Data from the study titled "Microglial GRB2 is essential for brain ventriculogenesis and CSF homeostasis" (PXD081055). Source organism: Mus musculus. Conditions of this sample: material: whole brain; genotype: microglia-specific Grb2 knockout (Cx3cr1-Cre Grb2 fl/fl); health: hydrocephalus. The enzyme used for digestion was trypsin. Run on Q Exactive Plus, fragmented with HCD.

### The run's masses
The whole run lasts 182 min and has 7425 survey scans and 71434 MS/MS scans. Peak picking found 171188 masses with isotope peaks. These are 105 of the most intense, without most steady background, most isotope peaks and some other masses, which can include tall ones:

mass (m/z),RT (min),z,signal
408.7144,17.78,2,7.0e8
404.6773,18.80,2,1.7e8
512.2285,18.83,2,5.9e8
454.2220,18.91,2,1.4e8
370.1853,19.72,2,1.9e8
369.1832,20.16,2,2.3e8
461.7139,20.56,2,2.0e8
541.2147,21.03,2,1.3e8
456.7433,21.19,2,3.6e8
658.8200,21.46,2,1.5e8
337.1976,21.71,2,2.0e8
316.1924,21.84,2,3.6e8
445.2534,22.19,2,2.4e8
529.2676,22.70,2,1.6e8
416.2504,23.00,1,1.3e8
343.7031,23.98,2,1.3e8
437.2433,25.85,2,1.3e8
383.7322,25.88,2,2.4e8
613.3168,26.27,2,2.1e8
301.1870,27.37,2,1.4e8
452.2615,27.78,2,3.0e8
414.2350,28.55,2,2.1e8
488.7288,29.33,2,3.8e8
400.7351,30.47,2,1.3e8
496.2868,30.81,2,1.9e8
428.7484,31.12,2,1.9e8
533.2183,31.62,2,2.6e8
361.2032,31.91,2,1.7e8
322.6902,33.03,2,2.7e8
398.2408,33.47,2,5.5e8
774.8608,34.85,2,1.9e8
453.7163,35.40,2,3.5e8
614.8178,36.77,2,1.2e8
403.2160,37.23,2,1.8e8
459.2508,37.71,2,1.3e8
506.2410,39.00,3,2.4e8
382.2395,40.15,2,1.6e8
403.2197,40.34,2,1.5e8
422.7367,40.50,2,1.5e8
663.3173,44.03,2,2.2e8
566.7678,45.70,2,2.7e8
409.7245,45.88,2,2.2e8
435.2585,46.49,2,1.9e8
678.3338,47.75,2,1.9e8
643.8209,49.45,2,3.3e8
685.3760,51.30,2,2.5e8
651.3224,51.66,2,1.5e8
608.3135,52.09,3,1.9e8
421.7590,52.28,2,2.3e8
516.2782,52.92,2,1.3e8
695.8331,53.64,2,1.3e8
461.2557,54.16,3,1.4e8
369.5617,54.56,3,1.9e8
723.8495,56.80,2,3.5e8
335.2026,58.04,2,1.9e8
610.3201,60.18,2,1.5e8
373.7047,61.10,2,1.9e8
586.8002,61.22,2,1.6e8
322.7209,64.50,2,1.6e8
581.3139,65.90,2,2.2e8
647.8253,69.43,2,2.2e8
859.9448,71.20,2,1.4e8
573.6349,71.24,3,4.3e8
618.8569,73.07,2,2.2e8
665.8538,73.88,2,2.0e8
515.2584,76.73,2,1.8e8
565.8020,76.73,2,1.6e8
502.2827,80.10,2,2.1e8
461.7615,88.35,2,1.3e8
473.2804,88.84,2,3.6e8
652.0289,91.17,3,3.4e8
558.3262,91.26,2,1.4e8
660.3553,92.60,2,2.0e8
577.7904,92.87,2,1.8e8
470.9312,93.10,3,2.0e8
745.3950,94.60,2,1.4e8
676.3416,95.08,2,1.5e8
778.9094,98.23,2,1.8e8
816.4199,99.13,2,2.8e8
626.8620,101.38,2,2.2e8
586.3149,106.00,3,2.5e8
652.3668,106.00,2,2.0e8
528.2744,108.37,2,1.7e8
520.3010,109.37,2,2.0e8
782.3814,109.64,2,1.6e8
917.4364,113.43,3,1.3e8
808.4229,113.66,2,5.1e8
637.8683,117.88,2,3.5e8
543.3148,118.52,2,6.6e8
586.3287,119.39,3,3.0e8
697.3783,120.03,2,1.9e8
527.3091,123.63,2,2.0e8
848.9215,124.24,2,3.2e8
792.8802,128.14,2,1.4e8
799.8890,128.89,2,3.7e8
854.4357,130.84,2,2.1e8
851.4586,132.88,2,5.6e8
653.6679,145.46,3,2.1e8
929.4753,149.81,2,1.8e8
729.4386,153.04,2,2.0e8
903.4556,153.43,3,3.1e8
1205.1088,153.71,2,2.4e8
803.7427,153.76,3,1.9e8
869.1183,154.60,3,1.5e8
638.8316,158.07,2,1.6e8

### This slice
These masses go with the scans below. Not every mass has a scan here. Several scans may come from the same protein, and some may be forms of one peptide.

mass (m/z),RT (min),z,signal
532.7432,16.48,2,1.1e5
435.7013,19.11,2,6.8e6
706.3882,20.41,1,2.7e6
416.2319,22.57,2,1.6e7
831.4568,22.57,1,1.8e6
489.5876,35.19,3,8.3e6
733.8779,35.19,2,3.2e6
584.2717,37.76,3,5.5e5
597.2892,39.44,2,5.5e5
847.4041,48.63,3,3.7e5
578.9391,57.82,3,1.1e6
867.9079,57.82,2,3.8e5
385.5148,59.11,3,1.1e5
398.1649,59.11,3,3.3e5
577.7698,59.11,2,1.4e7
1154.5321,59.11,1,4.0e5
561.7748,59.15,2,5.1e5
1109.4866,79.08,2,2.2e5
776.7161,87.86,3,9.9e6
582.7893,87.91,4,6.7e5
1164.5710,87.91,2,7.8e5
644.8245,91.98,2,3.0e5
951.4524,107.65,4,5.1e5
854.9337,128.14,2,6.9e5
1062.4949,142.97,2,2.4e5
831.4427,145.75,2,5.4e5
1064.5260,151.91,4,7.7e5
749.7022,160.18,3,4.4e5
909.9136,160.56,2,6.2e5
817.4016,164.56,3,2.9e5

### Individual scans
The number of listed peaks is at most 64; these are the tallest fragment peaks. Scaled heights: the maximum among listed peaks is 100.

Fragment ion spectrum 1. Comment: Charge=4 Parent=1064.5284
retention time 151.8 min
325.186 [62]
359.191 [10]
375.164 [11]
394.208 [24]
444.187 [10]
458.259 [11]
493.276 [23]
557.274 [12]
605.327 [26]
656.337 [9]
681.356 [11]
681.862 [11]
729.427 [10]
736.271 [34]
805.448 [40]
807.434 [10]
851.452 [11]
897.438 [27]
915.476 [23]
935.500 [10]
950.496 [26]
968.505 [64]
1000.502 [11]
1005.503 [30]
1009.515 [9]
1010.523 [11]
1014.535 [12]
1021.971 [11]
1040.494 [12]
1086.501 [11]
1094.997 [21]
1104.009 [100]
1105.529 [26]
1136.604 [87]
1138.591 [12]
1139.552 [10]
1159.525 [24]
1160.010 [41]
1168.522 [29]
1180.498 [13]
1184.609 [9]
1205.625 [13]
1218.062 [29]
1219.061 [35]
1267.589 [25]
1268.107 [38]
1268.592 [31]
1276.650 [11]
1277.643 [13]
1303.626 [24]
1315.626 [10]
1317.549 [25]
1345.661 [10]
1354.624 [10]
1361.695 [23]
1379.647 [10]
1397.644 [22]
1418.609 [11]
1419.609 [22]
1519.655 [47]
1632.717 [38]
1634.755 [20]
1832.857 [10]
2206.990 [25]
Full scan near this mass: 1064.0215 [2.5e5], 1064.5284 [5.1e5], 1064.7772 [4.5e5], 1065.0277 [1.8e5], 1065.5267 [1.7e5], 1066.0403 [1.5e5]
Candidate peptides: no reliable match

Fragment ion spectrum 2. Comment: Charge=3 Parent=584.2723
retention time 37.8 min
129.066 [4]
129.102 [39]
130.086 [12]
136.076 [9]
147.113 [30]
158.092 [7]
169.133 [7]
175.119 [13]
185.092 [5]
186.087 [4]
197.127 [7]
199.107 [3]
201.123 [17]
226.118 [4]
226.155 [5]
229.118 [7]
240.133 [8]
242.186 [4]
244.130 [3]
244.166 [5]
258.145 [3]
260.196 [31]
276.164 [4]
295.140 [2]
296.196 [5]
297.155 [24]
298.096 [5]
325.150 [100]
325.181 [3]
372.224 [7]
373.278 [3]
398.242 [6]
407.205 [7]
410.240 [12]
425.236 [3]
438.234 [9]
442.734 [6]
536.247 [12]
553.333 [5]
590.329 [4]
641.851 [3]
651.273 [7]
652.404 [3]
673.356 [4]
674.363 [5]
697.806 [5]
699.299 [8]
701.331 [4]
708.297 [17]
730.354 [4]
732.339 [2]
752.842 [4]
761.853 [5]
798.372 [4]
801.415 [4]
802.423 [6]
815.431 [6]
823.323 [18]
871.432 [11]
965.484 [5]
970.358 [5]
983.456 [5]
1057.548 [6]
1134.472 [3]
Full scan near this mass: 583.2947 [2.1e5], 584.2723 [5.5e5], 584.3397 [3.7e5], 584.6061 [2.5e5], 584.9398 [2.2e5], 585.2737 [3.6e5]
Candidate peptides:
1) VEKPVVEM(ox)DGDEMTR: 99%
Fragment matches:
175.119 → y1
276.164 → y2
407.205 → y3
536.247 → y4
651.273 → y5
708.297 → y6
823.323 → y7
970.358 → y8
697.806 → y12++
761.853 → y13++
229.118 → b2
553.333 → b5
652.404 → b6
158.092 → y1-NH3
1134.472 → y10-CH4SO
752.842 → y13-H2O++
201.123 → a2
296.196 → internal PVV
425.236 → internal PVVE

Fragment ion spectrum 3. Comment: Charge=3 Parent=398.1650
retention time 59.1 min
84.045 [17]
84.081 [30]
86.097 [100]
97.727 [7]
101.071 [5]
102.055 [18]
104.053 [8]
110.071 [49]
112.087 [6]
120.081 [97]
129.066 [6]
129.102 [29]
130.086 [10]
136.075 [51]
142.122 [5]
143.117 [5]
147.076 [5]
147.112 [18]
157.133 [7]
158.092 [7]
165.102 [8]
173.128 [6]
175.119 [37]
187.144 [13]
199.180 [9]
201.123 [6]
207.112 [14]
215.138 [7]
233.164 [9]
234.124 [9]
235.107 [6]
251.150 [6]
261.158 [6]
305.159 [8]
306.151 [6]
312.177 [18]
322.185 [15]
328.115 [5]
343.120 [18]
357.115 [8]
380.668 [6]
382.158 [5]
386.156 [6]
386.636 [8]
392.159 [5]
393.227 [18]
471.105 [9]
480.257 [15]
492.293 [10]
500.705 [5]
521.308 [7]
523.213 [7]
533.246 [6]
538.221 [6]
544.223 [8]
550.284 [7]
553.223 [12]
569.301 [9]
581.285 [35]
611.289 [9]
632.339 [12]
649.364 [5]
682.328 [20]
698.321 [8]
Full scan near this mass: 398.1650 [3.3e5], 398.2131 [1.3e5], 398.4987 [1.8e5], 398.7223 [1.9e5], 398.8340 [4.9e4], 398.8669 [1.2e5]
Candidate peptides:
1) SSEEIESAFR plus a calcium ion in place of two protons (+37.947 Da), site not determined: 90%
Fragment matches:
175.119 → y1
322.185 → y2
393.227 → y3
480.257 → y4
305.159 → y5++
553.223 → y9++
471.105 → b4
158.092 → y1-NH3
500.705 → y8-H2O++
544.223 → y9-H2O++
147.076 → a2
392.159 → prec-H2O+++
84.045 → immonium E-H2O
86.097 → immonium L/I
102.055 → immonium E
112.087 → immonium R-NH3
120.081 → immonium F

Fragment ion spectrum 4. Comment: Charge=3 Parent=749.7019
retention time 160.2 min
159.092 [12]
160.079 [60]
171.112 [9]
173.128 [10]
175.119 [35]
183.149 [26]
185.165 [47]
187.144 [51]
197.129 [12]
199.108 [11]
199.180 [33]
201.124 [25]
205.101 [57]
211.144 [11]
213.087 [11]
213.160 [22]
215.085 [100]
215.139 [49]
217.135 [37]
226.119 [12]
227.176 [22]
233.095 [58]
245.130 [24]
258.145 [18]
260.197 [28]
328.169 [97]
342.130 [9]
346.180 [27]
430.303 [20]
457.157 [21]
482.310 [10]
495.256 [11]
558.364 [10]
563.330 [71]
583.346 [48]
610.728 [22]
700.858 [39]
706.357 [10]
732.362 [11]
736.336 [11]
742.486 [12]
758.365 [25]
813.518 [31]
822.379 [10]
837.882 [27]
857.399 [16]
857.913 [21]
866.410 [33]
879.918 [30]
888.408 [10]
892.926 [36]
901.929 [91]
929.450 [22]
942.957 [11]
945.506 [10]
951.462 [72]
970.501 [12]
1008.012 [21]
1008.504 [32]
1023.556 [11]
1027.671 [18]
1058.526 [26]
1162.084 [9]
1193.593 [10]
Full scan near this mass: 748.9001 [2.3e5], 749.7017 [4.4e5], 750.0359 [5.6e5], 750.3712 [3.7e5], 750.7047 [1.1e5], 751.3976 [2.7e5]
Candidate peptides:
1) MTLVASEDYGDTLAAIQGLLK and a calcium ion in place of two protons (+37.947 Da), position not fixed by the fragments: 90%
Fragment matches:
260.197 → y2
187.144 → y3++
430.303 → y4
558.364 → y5
742.486 → y7
813.518 → y8
700.858 → y13++
758.365 → y14++
866.410 → y16++
901.929 → y17++
951.462 → y18++
1008.012 → y19++
1058.526 → y20++
233.095 → b2
346.180 → b3
732.362 → b7
857.399 → y16-H2O++
892.926 → y17-H2O++
942.957 → y18-NH3++
215.085 → b2-H2O
328.169 → b3-H2O
205.101 → a2
171.112 → internal VA
185.165 → internal LV-CO
197.129 → internal TL-H2O
199.180 → internal LL-CO
213.160 → internal LV
215.139 → internal TL
227.176 → internal LL
258.145 → internal VAS

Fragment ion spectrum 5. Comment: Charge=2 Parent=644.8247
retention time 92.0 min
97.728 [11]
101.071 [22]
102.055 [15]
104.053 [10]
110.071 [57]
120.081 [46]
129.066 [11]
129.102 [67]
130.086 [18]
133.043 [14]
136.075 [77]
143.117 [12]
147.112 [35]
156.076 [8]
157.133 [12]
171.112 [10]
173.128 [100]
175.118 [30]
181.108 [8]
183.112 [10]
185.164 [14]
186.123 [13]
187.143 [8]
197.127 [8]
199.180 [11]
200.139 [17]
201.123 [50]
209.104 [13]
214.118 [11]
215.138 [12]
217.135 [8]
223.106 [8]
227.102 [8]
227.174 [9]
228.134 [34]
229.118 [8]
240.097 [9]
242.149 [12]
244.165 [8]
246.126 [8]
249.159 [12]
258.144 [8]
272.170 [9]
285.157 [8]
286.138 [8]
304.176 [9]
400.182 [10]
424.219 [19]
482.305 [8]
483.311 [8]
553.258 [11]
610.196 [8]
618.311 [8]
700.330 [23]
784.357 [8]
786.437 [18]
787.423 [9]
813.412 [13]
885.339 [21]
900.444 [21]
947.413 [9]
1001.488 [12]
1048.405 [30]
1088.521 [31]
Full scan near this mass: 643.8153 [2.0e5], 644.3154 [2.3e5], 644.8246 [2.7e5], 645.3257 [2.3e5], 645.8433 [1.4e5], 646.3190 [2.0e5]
Candidate peptides:
1) SLSTSIFEGGYK: 99%
Fragment matches:
147.112 → y1
424.219 → y4
553.258 → y5
700.330 → y6
813.412 → y7
900.444 → y8
1001.488 → y9
1088.521 → y10
201.123 → b2
129.102 → y1-H2O
130.086 → y1-NH3
183.112 → b2-H2O
173.128 → a2
102.055 → immonium E
120.081 → immonium F
136.075 → immonium Y

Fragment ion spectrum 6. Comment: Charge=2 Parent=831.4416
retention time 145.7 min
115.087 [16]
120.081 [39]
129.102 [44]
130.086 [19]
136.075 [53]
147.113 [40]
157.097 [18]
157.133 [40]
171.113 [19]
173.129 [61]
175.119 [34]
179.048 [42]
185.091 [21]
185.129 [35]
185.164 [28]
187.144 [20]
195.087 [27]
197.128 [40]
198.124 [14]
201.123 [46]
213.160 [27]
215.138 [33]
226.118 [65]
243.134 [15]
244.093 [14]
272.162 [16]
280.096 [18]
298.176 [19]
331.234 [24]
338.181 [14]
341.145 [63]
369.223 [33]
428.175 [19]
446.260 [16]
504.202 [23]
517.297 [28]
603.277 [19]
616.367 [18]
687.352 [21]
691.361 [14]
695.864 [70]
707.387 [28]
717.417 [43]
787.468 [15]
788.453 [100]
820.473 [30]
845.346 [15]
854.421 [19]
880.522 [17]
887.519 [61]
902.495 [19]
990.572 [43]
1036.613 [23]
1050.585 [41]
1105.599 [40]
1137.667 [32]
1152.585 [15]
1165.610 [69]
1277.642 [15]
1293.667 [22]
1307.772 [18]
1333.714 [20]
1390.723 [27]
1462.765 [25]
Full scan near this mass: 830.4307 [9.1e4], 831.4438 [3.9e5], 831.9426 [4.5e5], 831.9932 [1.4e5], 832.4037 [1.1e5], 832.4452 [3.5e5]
Candidate peptides:
1) ALSPQDYVATVADALK: 99%
Fragment matches:
147.113 → y1
331.234 → y3
446.260 → y4
517.297 → y5
616.367 → y6
717.417 → y7
788.453 → y8
887.519 → y9
1050.585 → y10
1165.610 → y11
1293.667 → y12
1390.723 → y13
695.864 → y13++
185.129 → b2
272.162 → b3
129.102 → y1-H2O
130.086 → y1-NH3
687.352 → y13-NH3++
157.133 → a2
298.176 → internal LSP
341.145 → internal PQD
428.175 → internal SPQD
603.277 → internal PQDYV
136.075 → immonium Y

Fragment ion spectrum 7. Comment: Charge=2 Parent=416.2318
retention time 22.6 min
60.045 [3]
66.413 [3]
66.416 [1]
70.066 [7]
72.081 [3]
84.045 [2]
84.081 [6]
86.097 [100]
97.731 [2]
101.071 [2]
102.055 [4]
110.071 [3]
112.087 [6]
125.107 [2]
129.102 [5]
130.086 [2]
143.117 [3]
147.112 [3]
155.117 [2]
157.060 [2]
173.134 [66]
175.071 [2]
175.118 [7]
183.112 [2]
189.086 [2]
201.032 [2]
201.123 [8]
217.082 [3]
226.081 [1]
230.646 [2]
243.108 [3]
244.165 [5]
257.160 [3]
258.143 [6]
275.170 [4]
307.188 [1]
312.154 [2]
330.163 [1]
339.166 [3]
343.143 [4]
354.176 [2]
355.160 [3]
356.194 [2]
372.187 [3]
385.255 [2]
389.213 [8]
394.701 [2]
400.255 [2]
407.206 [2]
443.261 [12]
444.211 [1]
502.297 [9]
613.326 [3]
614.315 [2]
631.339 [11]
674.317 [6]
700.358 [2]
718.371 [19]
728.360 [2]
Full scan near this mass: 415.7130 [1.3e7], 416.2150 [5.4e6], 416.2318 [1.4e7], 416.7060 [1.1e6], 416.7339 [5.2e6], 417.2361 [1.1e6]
Candidate peptides:
1) LSELNQK: 99%
Fragment matches:
147.112 → y1
275.170 → y2
389.213 → y3
502.297 → y4
631.339 → y5
718.371 → y6
201.123 → b2
330.163 → b3
129.102 → y1-H2O
130.086 → y1-NH3
257.160 → y2-H2O
258.143 → y2-NH3
372.187 → y3-NH3
613.326 → y5-H2O
614.315 → y5-NH3
700.358 → y6-H2O
183.112 → b2-H2O
312.154 → b3-H2O
189.086 → internal SE-CO
217.082 → internal SE
243.108 → internal NQ
356.194 → internal LNQ
444.211 → internal SELN
60.045 → immonium S
84.045 → immonium E-H2O
84.081 → immonium K-NH3
86.097 → immonium L/I
101.071 → immonium Q
102.055 → immonium E

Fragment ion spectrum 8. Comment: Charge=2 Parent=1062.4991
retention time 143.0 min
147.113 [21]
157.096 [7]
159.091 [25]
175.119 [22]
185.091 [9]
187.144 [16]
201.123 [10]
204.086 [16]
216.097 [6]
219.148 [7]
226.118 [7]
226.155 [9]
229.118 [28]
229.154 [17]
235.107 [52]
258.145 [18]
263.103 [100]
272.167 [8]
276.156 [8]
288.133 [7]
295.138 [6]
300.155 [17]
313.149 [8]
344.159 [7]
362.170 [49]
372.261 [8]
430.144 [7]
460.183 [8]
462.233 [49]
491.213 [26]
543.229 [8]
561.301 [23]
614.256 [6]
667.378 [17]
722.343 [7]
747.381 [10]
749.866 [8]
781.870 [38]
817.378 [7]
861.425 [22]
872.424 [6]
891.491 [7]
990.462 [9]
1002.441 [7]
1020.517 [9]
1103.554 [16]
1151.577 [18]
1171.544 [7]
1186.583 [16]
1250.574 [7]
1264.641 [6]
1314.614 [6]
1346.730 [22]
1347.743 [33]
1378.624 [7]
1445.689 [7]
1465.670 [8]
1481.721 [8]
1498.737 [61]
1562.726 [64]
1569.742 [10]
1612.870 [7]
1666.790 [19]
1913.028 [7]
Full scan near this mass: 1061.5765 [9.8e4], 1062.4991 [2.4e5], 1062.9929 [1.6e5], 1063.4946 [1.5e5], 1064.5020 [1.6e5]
Candidate peptides:
1) DFVEAPSQM(ox)LENWVWEK: 90%
Fragment matches:
147.113 → y1
276.156 → y2
462.233 → y3
561.301 → y4
747.381 → y5
861.425 → y6
990.462 → y7
1103.554 → y8
1250.574 → y9
1378.624 → y10
1465.670 → y11
1562.726 → y12
781.870 → y12++
817.378 → y13++
263.103 → b2
362.170 → b3
491.213 → b4
258.145 → y2-H2O
1186.583 → y9-CH4SO
1498.737 → y12-CH4SO
749.866 → y12-CH4SO++
344.159 → b3-H2O
235.107 → a2
157.096 → internal PS-CO
185.091 → internal PS
201.123 → internal VE-CO
216.097 → internal SQ
229.118 → internal VE
295.138 → internal PSQ-H2O
300.155 → internal VEA
313.149 → internal PSQ
460.183 → internal PSQM(ox)
159.091 → immonium W

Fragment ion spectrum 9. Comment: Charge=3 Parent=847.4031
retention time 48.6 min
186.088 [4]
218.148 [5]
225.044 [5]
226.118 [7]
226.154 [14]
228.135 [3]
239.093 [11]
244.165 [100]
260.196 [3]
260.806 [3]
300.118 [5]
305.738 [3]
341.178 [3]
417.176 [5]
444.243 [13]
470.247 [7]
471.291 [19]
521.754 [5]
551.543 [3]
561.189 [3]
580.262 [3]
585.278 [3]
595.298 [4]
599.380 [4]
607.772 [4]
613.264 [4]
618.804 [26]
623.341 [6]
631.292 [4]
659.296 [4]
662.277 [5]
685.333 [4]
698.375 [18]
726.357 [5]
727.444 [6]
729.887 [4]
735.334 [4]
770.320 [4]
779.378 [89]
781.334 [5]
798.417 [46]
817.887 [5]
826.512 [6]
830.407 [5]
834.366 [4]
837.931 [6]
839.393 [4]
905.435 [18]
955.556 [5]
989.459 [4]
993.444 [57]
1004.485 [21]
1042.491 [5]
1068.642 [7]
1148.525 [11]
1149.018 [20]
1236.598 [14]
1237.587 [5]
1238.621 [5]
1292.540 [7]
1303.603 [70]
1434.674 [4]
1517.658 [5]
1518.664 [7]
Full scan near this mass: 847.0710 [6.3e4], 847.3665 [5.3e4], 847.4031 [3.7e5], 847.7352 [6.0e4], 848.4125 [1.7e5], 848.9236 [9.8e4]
Candidate peptides:
1) GQQRPPDPQPSDPPHPFNTSDPK at M+1: 90%
Fragment matches:
244.165 → y2
905.435 → y8
1042.491 → y9
521.754 → y9++
1236.598 → y11
618.804 → y11++
186.088 → b2
470.247 → b4
779.378 → b7
1004.485 → b9
1303.603 → b12
817.887 → b15++
1148.525 → b21++
226.154 → y2-H2O
341.178 → y3-H2O
226.118 → internal PQ
300.118 → internal PSD
662.277 → internal PFNTSD
1149.018 → b21++ isotope

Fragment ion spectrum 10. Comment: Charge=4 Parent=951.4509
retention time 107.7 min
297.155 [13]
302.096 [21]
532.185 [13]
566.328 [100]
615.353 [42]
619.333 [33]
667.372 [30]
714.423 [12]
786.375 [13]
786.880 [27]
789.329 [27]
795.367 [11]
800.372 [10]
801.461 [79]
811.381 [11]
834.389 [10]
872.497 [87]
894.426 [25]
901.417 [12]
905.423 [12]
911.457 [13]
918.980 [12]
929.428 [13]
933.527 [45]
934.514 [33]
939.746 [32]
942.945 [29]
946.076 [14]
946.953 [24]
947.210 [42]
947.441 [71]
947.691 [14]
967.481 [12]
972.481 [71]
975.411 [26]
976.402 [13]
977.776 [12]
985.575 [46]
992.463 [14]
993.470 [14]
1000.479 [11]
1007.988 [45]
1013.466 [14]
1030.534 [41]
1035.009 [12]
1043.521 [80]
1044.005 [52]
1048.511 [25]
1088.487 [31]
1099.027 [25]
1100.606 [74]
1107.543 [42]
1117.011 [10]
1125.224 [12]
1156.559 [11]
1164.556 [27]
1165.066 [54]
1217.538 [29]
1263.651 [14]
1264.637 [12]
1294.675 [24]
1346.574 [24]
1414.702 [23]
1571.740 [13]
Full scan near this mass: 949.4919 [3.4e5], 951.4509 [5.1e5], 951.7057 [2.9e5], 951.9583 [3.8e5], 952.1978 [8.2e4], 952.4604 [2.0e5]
Candidate peptides:
1) DADETKEWIEEKN(deam)QALNTDNYGHDLASVQALQR: 75%
2) DADETKEWIEEKNQ(deam)ALNTDNYGHDLASVQALQR: 5%
3) DADETKEWIEEKNQALNTDNYGHDLASVQALQR at M+1: 5%
4) DADETKEWIEEKNQALN(deam)TDNYGHDLASVQALQR: 5%
Fragment matches, assuming the first:
615.353 → y5
714.423 → y6
801.461 → y7
872.497 → y8
985.575 → y9
1100.606 → y10
619.333 → y11++
1294.675 → y12
894.426 → y16++
1007.988 → y18++
1043.521 → y19++
1107.543 → y20++
1165.066 → y21++
1414.702 → y25++
1048.511 → y27+++
302.096 → b3
532.185 → b5
789.329 → b7
975.411 → b8
1088.487 → b9
1217.538 → b10
1346.574 → b11
795.367 → b13++
977.776 → b25+++
1035.009 → y19-NH3++
1099.027 → y20-NH3++
1156.559 → y21-NH3++
942.945 → b16-NH3++
946.953 → prec-H2O++++
947.210 → prec-NH3++++

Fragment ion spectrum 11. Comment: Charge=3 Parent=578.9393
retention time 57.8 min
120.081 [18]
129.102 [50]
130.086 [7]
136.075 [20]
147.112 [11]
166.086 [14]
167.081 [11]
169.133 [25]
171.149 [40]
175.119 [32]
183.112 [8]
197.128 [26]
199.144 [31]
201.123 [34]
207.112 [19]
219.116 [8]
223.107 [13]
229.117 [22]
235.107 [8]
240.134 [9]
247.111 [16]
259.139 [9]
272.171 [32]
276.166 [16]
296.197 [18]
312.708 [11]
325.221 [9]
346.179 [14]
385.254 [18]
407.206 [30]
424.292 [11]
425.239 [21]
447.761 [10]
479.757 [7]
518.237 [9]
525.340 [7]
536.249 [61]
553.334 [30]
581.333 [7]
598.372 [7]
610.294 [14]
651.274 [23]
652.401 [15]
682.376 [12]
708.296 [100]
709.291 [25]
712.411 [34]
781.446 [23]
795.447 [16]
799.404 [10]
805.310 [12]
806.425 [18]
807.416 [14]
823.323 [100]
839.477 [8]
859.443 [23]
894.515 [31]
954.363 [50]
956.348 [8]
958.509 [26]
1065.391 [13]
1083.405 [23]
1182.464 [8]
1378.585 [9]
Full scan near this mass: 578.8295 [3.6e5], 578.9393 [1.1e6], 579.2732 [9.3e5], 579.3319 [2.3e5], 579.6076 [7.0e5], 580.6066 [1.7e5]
Relative to scan 2, the neutral mass is about 16.00 Da lighter. Recurring here: scan 2's b6, y1, y2, y3, y4, y5, y6 and y7. Shifted by that mass: scan 2's y8 to 954.363.
Candidate peptides:
1) VEKPVVEMDGDEMTR: 99%
Fragment matches:
175.119 → y1
276.166 → y2
407.206 → y3
536.249 → y4
651.274 → y5
708.296 → y6
823.323 → y7
954.363 → y8
1083.405 → y9
1182.464 → y10
1378.585 → y12
229.117 → b2
553.334 → b5
652.401 → b6
781.446 → b7
259.139 → y2-NH3
518.237 → y4-H2O
805.310 → y7-H2O
1065.391 → y9-H2O
201.123 → a2
525.340 → a5
169.133 → internal PV-CO
171.149 → internal VV-CO
197.128 → internal PV
199.144 → internal VV
296.197 → internal PVV
325.221 → internal KPV
424.292 → internal KPVV
425.239 → internal PVVE

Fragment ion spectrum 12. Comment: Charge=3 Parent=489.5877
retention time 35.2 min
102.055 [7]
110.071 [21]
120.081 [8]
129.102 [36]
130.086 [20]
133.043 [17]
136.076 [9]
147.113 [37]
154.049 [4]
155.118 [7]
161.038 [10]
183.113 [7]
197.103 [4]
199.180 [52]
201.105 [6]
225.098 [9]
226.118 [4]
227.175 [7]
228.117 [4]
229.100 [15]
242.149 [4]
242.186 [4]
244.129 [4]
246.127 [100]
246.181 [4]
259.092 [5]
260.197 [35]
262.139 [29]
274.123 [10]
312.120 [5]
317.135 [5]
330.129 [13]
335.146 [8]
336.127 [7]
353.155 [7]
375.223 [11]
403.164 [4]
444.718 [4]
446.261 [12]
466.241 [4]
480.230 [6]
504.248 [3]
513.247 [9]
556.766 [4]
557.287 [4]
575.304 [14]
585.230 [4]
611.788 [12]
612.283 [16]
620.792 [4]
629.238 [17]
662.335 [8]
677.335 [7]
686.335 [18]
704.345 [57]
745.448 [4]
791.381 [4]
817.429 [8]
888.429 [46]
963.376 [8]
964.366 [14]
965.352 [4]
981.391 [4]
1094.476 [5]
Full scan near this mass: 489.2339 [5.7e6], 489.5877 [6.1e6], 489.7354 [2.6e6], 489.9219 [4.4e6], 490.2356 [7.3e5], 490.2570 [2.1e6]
Candidate peptides:
1) LIQSHPESAEDLK: 98%
Fragment matches:
147.113 → y1
260.197 → y2
375.223 → y3
575.304 → y5
662.335 → y6
791.381 → y7
888.429 → y8
444.718 → y8++
513.247 → y9++
556.766 → y10++
620.792 → y11++
677.335 → y12++
227.175 → b2
129.102 → y1-H2O
130.086 → y1-NH3
242.186 → y2-H2O
557.287 → y5-H2O
504.248 → y9-H2O++
611.788 → y11-H2O++
612.283 → y11-NH3++
199.180 → a2
335.146 → internal QSH-H2O
353.155 → internal QSH
466.241 → internal IQSH
629.238 → internal PESAED
102.055 → immonium E
110.071 → immonium H
Likely interfering peptide: C(cam)IEEAIDK, charge 2, m/z 489.23; its peaks: y2 262.139, b2 274.123, b3 403.164, y4 446.261, y6 704.345, y7 817.429

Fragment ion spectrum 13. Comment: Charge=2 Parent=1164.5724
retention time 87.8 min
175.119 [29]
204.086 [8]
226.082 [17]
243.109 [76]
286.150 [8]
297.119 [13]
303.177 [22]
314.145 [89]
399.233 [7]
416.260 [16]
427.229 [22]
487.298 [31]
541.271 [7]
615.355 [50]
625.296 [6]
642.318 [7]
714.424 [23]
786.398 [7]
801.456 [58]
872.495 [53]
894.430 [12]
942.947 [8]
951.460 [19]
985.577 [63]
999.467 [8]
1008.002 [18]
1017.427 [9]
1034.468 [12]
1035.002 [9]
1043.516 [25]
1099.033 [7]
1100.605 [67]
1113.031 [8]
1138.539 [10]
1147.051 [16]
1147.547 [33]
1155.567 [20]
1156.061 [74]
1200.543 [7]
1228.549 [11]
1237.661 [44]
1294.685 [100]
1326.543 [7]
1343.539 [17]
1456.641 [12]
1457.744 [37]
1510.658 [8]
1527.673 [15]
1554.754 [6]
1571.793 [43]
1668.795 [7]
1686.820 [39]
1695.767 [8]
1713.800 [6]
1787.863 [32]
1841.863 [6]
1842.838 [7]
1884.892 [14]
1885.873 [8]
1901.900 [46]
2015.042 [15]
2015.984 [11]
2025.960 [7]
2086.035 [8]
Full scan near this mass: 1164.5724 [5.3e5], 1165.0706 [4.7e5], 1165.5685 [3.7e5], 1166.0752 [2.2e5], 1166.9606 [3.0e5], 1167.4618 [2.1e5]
Candidate peptides:
1) NQALNTDNYGHDLASVQALQR: 99%
Fragment matches:
175.119 → y1
303.177 → y2
416.260 → y3
487.298 → y4
615.355 → y5
714.424 → y6
801.456 → y7
872.495 → y8
985.577 → y9
1100.605 → y10
1237.661 → y11
1294.685 → y12
1457.744 → y13
1571.793 → y14
786.398 → y14++
1686.820 → y15
1787.863 → y16
894.430 → y16++
1901.900 → y17
951.460 → y17++
1008.002 → y18++
2086.035 → y19
1043.516 → y19++
243.109 → b2
314.145 → b3
427.229 → b4
541.271 → b5
642.318 → b6
1456.641 → b13
1527.673 → b14
2025.960 → b19
399.233 → y3-NH3
1554.754 → y14-NH3
1668.795 → y15-H2O
1884.892 → y17-NH3
942.947 → y17-NH3++
1035.002 → y19-NH3++
1099.033 → y20-NH3++
226.082 → b2-NH3
297.119 → b3-NH3
625.296 → b6-NH3
1017.427 → b9-NH3
1326.543 → b12-NH3
1510.658 → b14-NH3
1695.767 → b16-H2O
286.150 → a3
1155.567 → prec-H2O++
1156.061 → prec-NH3++

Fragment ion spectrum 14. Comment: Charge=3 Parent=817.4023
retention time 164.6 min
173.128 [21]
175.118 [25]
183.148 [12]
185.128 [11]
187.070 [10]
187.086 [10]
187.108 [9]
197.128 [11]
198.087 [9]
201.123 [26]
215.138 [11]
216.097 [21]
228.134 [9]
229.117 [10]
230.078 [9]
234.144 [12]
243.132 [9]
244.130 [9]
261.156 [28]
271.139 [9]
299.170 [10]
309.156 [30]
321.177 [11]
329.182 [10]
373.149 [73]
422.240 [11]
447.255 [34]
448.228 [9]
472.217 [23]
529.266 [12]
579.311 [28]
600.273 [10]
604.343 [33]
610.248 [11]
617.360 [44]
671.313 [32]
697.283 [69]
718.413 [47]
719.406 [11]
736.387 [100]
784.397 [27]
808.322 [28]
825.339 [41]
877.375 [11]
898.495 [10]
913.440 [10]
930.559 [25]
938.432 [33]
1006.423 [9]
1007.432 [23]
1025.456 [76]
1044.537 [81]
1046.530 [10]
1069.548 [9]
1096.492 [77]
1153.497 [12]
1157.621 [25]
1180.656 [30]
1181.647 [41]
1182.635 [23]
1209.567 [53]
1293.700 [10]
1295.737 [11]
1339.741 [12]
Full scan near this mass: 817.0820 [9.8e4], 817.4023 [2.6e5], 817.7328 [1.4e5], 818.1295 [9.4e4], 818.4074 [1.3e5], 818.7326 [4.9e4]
Candidate peptides:
1) DAWVQAIESQILASLQSC(cam)ESSK: 99%
Fragment matches:
234.144 → y2
321.177 → y3
610.248 → y5
697.283 → y6
825.339 → y7
938.432 → y8
1025.456 → y9
1096.492 → y10
1209.567 → y11
187.070 → b2
373.149 → b3
472.217 → b4
600.273 → b5
671.313 → b6
784.397 → b7
913.440 → b8
808.322 → y7-NH3
1007.432 → y9-H2O
299.170 → internal VQA
329.182 → internal SQI

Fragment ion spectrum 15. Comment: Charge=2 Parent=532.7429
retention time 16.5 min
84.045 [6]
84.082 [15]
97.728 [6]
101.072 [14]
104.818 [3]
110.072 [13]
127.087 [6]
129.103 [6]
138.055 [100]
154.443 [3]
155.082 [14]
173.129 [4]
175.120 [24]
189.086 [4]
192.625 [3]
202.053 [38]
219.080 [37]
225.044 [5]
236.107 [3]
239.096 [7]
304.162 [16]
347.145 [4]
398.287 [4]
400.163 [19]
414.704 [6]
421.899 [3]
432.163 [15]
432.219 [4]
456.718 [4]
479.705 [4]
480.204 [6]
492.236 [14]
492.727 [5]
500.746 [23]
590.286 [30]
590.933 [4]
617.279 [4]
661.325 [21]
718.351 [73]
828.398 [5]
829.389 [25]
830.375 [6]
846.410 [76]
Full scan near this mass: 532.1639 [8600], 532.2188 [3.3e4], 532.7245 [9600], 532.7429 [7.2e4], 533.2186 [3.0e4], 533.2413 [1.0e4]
Candidate peptides:
1) AM(ox)QGAGTQER: 99%
Fragment matches:
175.120 → y1
304.162 → y2
432.219 → y3
590.286 → y5
661.325 → y6
718.351 → y7
846.410 → y8
219.080 → b2
828.398 → y8-H2O
829.389 → y8-NH3
414.704 → y8-H2O++
155.082 → b2-CH4SO
500.746 → prec-CH4SO++
84.045 → immonium E-H2O
101.072 → immonium Q

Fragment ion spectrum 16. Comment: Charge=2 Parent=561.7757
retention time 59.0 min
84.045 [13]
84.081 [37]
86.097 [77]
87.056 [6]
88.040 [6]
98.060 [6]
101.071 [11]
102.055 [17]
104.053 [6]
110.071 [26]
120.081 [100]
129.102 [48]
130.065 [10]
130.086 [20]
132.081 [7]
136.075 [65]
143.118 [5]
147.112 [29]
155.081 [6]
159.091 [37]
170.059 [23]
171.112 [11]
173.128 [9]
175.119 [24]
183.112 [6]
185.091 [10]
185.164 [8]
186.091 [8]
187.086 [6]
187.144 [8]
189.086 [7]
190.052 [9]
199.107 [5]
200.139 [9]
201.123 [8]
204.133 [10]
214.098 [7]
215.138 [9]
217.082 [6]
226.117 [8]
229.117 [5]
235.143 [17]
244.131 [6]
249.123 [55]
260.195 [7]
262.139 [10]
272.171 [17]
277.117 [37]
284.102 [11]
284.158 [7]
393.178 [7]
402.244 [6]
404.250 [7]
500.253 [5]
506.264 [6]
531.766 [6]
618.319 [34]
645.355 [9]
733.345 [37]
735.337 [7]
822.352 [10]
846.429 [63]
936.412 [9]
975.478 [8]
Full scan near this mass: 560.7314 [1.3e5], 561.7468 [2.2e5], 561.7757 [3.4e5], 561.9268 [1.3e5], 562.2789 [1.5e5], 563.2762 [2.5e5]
Candidate peptides:
1) FELDSEQVR: 99%
Fragment matches:
175.119 → y1
402.244 → y3
618.319 → y5
733.345 → y6
846.429 → y7
975.478 → y8
277.117 → b2
249.123 → a2
84.045 → immonium E-H2O
86.097 → immonium L/I
88.040 → immonium D
101.071 → immonium Q
102.055 → immonium E
120.081 → immonium F

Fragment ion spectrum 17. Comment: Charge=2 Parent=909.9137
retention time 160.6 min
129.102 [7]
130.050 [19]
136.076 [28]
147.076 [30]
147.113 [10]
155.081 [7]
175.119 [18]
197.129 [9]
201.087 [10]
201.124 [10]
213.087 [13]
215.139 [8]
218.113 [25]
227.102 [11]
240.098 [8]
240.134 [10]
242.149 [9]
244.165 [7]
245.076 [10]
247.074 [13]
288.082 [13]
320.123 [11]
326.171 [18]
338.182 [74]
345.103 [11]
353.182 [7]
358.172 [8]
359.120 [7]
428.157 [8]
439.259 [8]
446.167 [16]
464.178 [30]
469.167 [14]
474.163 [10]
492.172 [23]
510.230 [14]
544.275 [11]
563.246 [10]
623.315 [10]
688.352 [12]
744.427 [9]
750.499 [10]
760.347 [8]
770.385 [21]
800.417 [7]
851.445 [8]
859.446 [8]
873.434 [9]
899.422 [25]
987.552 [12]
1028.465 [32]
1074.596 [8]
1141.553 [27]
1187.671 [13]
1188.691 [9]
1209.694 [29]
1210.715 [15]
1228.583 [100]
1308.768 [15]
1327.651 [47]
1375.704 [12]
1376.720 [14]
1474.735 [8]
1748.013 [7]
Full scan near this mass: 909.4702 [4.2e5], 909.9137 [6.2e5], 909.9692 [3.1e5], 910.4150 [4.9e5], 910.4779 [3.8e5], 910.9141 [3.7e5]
Candidate peptides:
1) N(deam)GDGFVSLEEFLGDYR: 95%
Fragment matches:
175.119 → y1
338.182 → y2
510.230 → y4
623.315 → y5
770.385 → y6
899.422 → y7
1028.465 → y8
1141.553 → y9
1228.583 → y10
1327.651 → y11
288.082 → b3
345.103 → b4
492.172 → b5
474.163 → b5-H2O
464.178 → a5
201.124 → internal SL
320.123 → internal DGF
136.076 → immonium Y

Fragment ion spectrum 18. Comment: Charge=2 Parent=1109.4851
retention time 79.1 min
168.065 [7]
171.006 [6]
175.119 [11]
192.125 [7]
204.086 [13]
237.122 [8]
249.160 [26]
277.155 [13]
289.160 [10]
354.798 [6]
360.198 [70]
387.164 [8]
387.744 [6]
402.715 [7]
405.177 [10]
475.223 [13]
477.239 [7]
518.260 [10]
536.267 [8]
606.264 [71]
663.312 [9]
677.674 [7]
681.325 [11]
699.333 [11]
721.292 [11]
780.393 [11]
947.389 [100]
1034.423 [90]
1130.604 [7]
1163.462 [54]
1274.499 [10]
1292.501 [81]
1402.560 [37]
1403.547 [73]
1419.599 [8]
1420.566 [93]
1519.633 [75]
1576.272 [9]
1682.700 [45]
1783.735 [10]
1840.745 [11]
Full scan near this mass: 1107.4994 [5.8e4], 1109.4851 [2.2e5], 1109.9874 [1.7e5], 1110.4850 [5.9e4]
Candidate peptides:
1) YLTGTYVQEESPEDMDAGGR: 99%
Fragment matches:
175.119 → y1
289.160 → y3
360.198 → y4
475.223 → y5
606.264 → y6
721.292 → y7
947.389 → y9
1034.423 → y10
1163.462 → y11
1292.501 → y12
1420.566 → y13
1519.633 → y14
1682.700 → y15
1783.735 → y16
1840.745 → y17
277.155 → b2
536.267 → b5
699.333 → b6
1274.499 → y12-H2O
1402.560 → y13-H2O
1403.547 → y13-NH3
518.260 → b5-H2O
681.325 → b6-H2O
780.393 → b7-H2O
249.160 → a2

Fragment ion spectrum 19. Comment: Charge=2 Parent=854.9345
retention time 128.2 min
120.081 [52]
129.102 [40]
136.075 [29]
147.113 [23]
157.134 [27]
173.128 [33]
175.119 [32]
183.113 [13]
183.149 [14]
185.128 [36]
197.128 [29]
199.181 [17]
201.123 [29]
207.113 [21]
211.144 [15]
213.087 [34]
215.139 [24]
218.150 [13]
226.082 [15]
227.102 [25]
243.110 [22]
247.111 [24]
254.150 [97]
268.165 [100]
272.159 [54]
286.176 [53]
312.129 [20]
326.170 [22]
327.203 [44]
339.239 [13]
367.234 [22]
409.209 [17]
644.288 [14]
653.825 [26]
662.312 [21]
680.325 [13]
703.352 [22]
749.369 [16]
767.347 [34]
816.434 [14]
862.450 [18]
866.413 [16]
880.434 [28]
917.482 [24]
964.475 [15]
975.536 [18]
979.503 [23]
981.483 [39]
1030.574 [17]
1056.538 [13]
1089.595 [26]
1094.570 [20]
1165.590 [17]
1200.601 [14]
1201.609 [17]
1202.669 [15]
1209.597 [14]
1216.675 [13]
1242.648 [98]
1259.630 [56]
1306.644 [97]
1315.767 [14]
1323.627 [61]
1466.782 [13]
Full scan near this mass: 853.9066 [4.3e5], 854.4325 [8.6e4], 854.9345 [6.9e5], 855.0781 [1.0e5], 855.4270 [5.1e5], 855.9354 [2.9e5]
Candidate peptides:
1) NQSYLQLLC(cam)SLQNK: 85%
2) ALTVPELTQQM(ox)FDAK at M+1: 5%
Fragment matches, assuming the first:
147.113 → y1
749.369 → y6
862.450 → y7
975.536 → y8
1216.675 → y10
1466.782 → y12
243.110 → b2
129.102 → y1-H2O
226.082 → b2-NH3
312.129 → b3-H2O
136.075 → immonium Y

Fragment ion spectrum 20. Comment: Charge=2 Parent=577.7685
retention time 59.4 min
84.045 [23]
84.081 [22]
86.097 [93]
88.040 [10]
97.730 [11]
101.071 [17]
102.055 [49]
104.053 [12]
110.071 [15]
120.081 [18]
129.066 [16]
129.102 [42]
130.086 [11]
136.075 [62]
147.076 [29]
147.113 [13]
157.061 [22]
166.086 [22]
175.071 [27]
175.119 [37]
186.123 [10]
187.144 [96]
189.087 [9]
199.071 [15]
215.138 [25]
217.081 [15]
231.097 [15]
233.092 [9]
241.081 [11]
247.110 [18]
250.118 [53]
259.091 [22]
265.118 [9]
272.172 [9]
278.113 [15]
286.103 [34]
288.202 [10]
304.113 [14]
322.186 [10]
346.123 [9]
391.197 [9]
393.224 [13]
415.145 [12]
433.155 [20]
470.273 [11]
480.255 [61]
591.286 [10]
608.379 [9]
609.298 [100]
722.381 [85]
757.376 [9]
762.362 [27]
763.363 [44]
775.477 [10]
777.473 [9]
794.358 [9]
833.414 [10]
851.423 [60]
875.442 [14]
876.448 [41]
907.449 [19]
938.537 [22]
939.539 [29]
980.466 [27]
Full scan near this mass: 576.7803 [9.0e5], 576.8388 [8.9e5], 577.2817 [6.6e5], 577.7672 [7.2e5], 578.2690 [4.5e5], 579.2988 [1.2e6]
Relative to scan 3, the neutral mass is about 37.95 Da lighter. Recurring here: scan 3's y1, y2, y3 and y4. Moved by the same mass: scan 3's b4 to 433.155.
Candidate peptides:
1) SSEEIESAFR: 99%
Fragment matches:
175.119 → y1
322.186 → y2
393.224 → y3
480.255 → y4
609.298 → y5
722.381 → y6
851.423 → y7
980.466 → y8
175.071 → b2
304.113 → b3
433.155 → b4
591.286 → y5-H2O
833.414 → y7-H2O
157.061 → b2-H2O
286.103 → b3-H2O
415.145 → b4-H2O
147.076 → a2
189.087 → internal SE-CO
199.071 → internal SE-H2O
217.081 → internal SE
231.097 → internal EE-CO
241.081 → internal EE-H2O
259.091 → internal EE
346.123 → internal SEE
84.045 → immonium E-H2O
86.097 → immonium L/I
102.055 → immonium E
120.081 → immonium F

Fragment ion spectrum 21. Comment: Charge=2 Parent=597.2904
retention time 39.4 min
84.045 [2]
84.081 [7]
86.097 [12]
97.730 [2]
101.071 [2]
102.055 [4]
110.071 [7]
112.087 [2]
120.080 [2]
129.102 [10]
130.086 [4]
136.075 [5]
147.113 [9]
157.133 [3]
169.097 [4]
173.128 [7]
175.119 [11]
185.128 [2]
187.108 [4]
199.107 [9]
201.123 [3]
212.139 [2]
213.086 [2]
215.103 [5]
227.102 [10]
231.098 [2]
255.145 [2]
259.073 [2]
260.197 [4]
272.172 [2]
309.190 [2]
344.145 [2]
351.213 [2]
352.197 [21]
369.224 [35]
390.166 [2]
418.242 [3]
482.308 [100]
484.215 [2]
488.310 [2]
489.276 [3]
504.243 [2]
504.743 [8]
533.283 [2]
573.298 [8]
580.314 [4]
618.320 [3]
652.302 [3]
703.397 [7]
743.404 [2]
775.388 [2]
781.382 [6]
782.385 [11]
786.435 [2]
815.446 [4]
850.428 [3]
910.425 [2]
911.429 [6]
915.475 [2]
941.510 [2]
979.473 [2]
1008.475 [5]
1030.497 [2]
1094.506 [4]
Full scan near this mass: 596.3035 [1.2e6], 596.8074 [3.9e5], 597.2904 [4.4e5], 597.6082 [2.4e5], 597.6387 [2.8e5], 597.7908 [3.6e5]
Candidate peptides:
1) VDEM(ox)SQDIIK: 99%
Fragment matches:
147.113 → y1
260.197 → y2
488.310 → y4
703.397 → y6
352.197 → y6++
850.428 → y7
979.473 → y8
1094.506 → y9
215.103 → b2
344.145 → b3
129.102 → y1-H2O
130.086 → y1-NH3
786.435 → y7-CH4SO
915.475 → y8-CH4SO
187.108 → a2
84.045 → immonium E-H2O
84.081 → immonium K-NH3
86.097 → immonium L/I
101.071 → immonium Q
102.055 → immonium E
Likely interfering peptide: LAPEYEAAATR, charge 2, m/z 596.30; its peaks: y1 175.119, b2 185.128, y4 418.242, y5 489.276, y6 618.320, y7 781.382, y8 910.425

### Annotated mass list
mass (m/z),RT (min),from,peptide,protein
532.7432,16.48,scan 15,AM(ox)QGAGTQER,Anxa7
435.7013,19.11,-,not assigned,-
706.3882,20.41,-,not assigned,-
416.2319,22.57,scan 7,LSELNQK,Sptan1
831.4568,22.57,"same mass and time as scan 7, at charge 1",LSELNQK,Sptan1
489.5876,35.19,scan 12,LIQSHPESAEDLK,Sptan1
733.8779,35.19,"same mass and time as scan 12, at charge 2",LIQSHPESAEDLK,Sptan1
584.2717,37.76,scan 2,VEKPVVEM(ox)DGDEMTR,Idh2
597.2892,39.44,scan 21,VDEM(ox)SQDIIK,Eif3h
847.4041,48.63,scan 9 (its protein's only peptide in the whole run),GQQRPPDPQPSDPPHPFNTSDPK at M+1,Mrtfb (rests on one peptide)
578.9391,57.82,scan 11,VEKPVVEMDGDEMTR,Idh2
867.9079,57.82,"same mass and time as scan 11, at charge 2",VEKPVVEMDGDEMTR,Idh2
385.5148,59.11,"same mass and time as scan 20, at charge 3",SSEEIESAFR,Sptan1
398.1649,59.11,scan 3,SSEEIESAFR + a calcium ion in place of two protons (+37.947 Da) (site open),Sptan1
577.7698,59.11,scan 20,SSEEIESAFR,Sptan1
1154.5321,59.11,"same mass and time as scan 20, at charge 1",SSEEIESAFR,Sptan1
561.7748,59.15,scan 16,FELDSEQVR,Naa35
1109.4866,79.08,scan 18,YLTGTYVQEESPEDMDAGGR,a variant or close relative of Agap1
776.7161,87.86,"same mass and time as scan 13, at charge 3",NQALNTDNYGHDLASVQALQR,Sptan1
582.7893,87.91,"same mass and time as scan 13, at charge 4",NQALNTDNYGHDLASVQALQR,Sptan1
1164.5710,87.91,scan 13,NQALNTDNYGHDLASVQALQR,Sptan1
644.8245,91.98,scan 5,SLSTSIFEGGYK,Nrxn3
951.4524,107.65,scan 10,DADETKEWIEEKN(deam)QALNTDNYGHDLASVQALQR (modification uncertain),Sptan1
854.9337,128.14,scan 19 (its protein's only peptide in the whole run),NQSYLQLLC(cam)SLQNK,Zwint (rests on one peptide)
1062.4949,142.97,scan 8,DFVEAPSQM(ox)LENWVWEK,Thop1
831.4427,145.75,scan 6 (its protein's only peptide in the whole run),ALSPQDYVATVADALK,Slc12a9 (rests on one peptide)
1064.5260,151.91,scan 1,not assigned,-
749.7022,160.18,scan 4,"MTLVASEDYGDTLAAIQGLLK plus a calcium ion in place of two protons (+37.947 Da), site not determined",Sptan1
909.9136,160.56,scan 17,N(deam)GDGFVSLEEFLGDYR,Rcn2
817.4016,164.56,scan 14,DAWVQAIESQILASLQSC(cam)ESSK,Agap1

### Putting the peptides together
- Scans 3, 4, 7, 10, 12, 13 and 20: 6 peptides of Spectrin alpha chain, non-erythrocytic 1 (Sptan1, P16546). These scans cover residues 865-871, 1241-1273, 1299-1311, 1890-1910 and 2405-2414 of its 2472 residues.
- Scans 14 and 18: 2 peptides of Arf-GAP with GTPase, ANK repeat and PH domain-containing protein 1 (Agap1, Q8BXK8) or of its close relatives.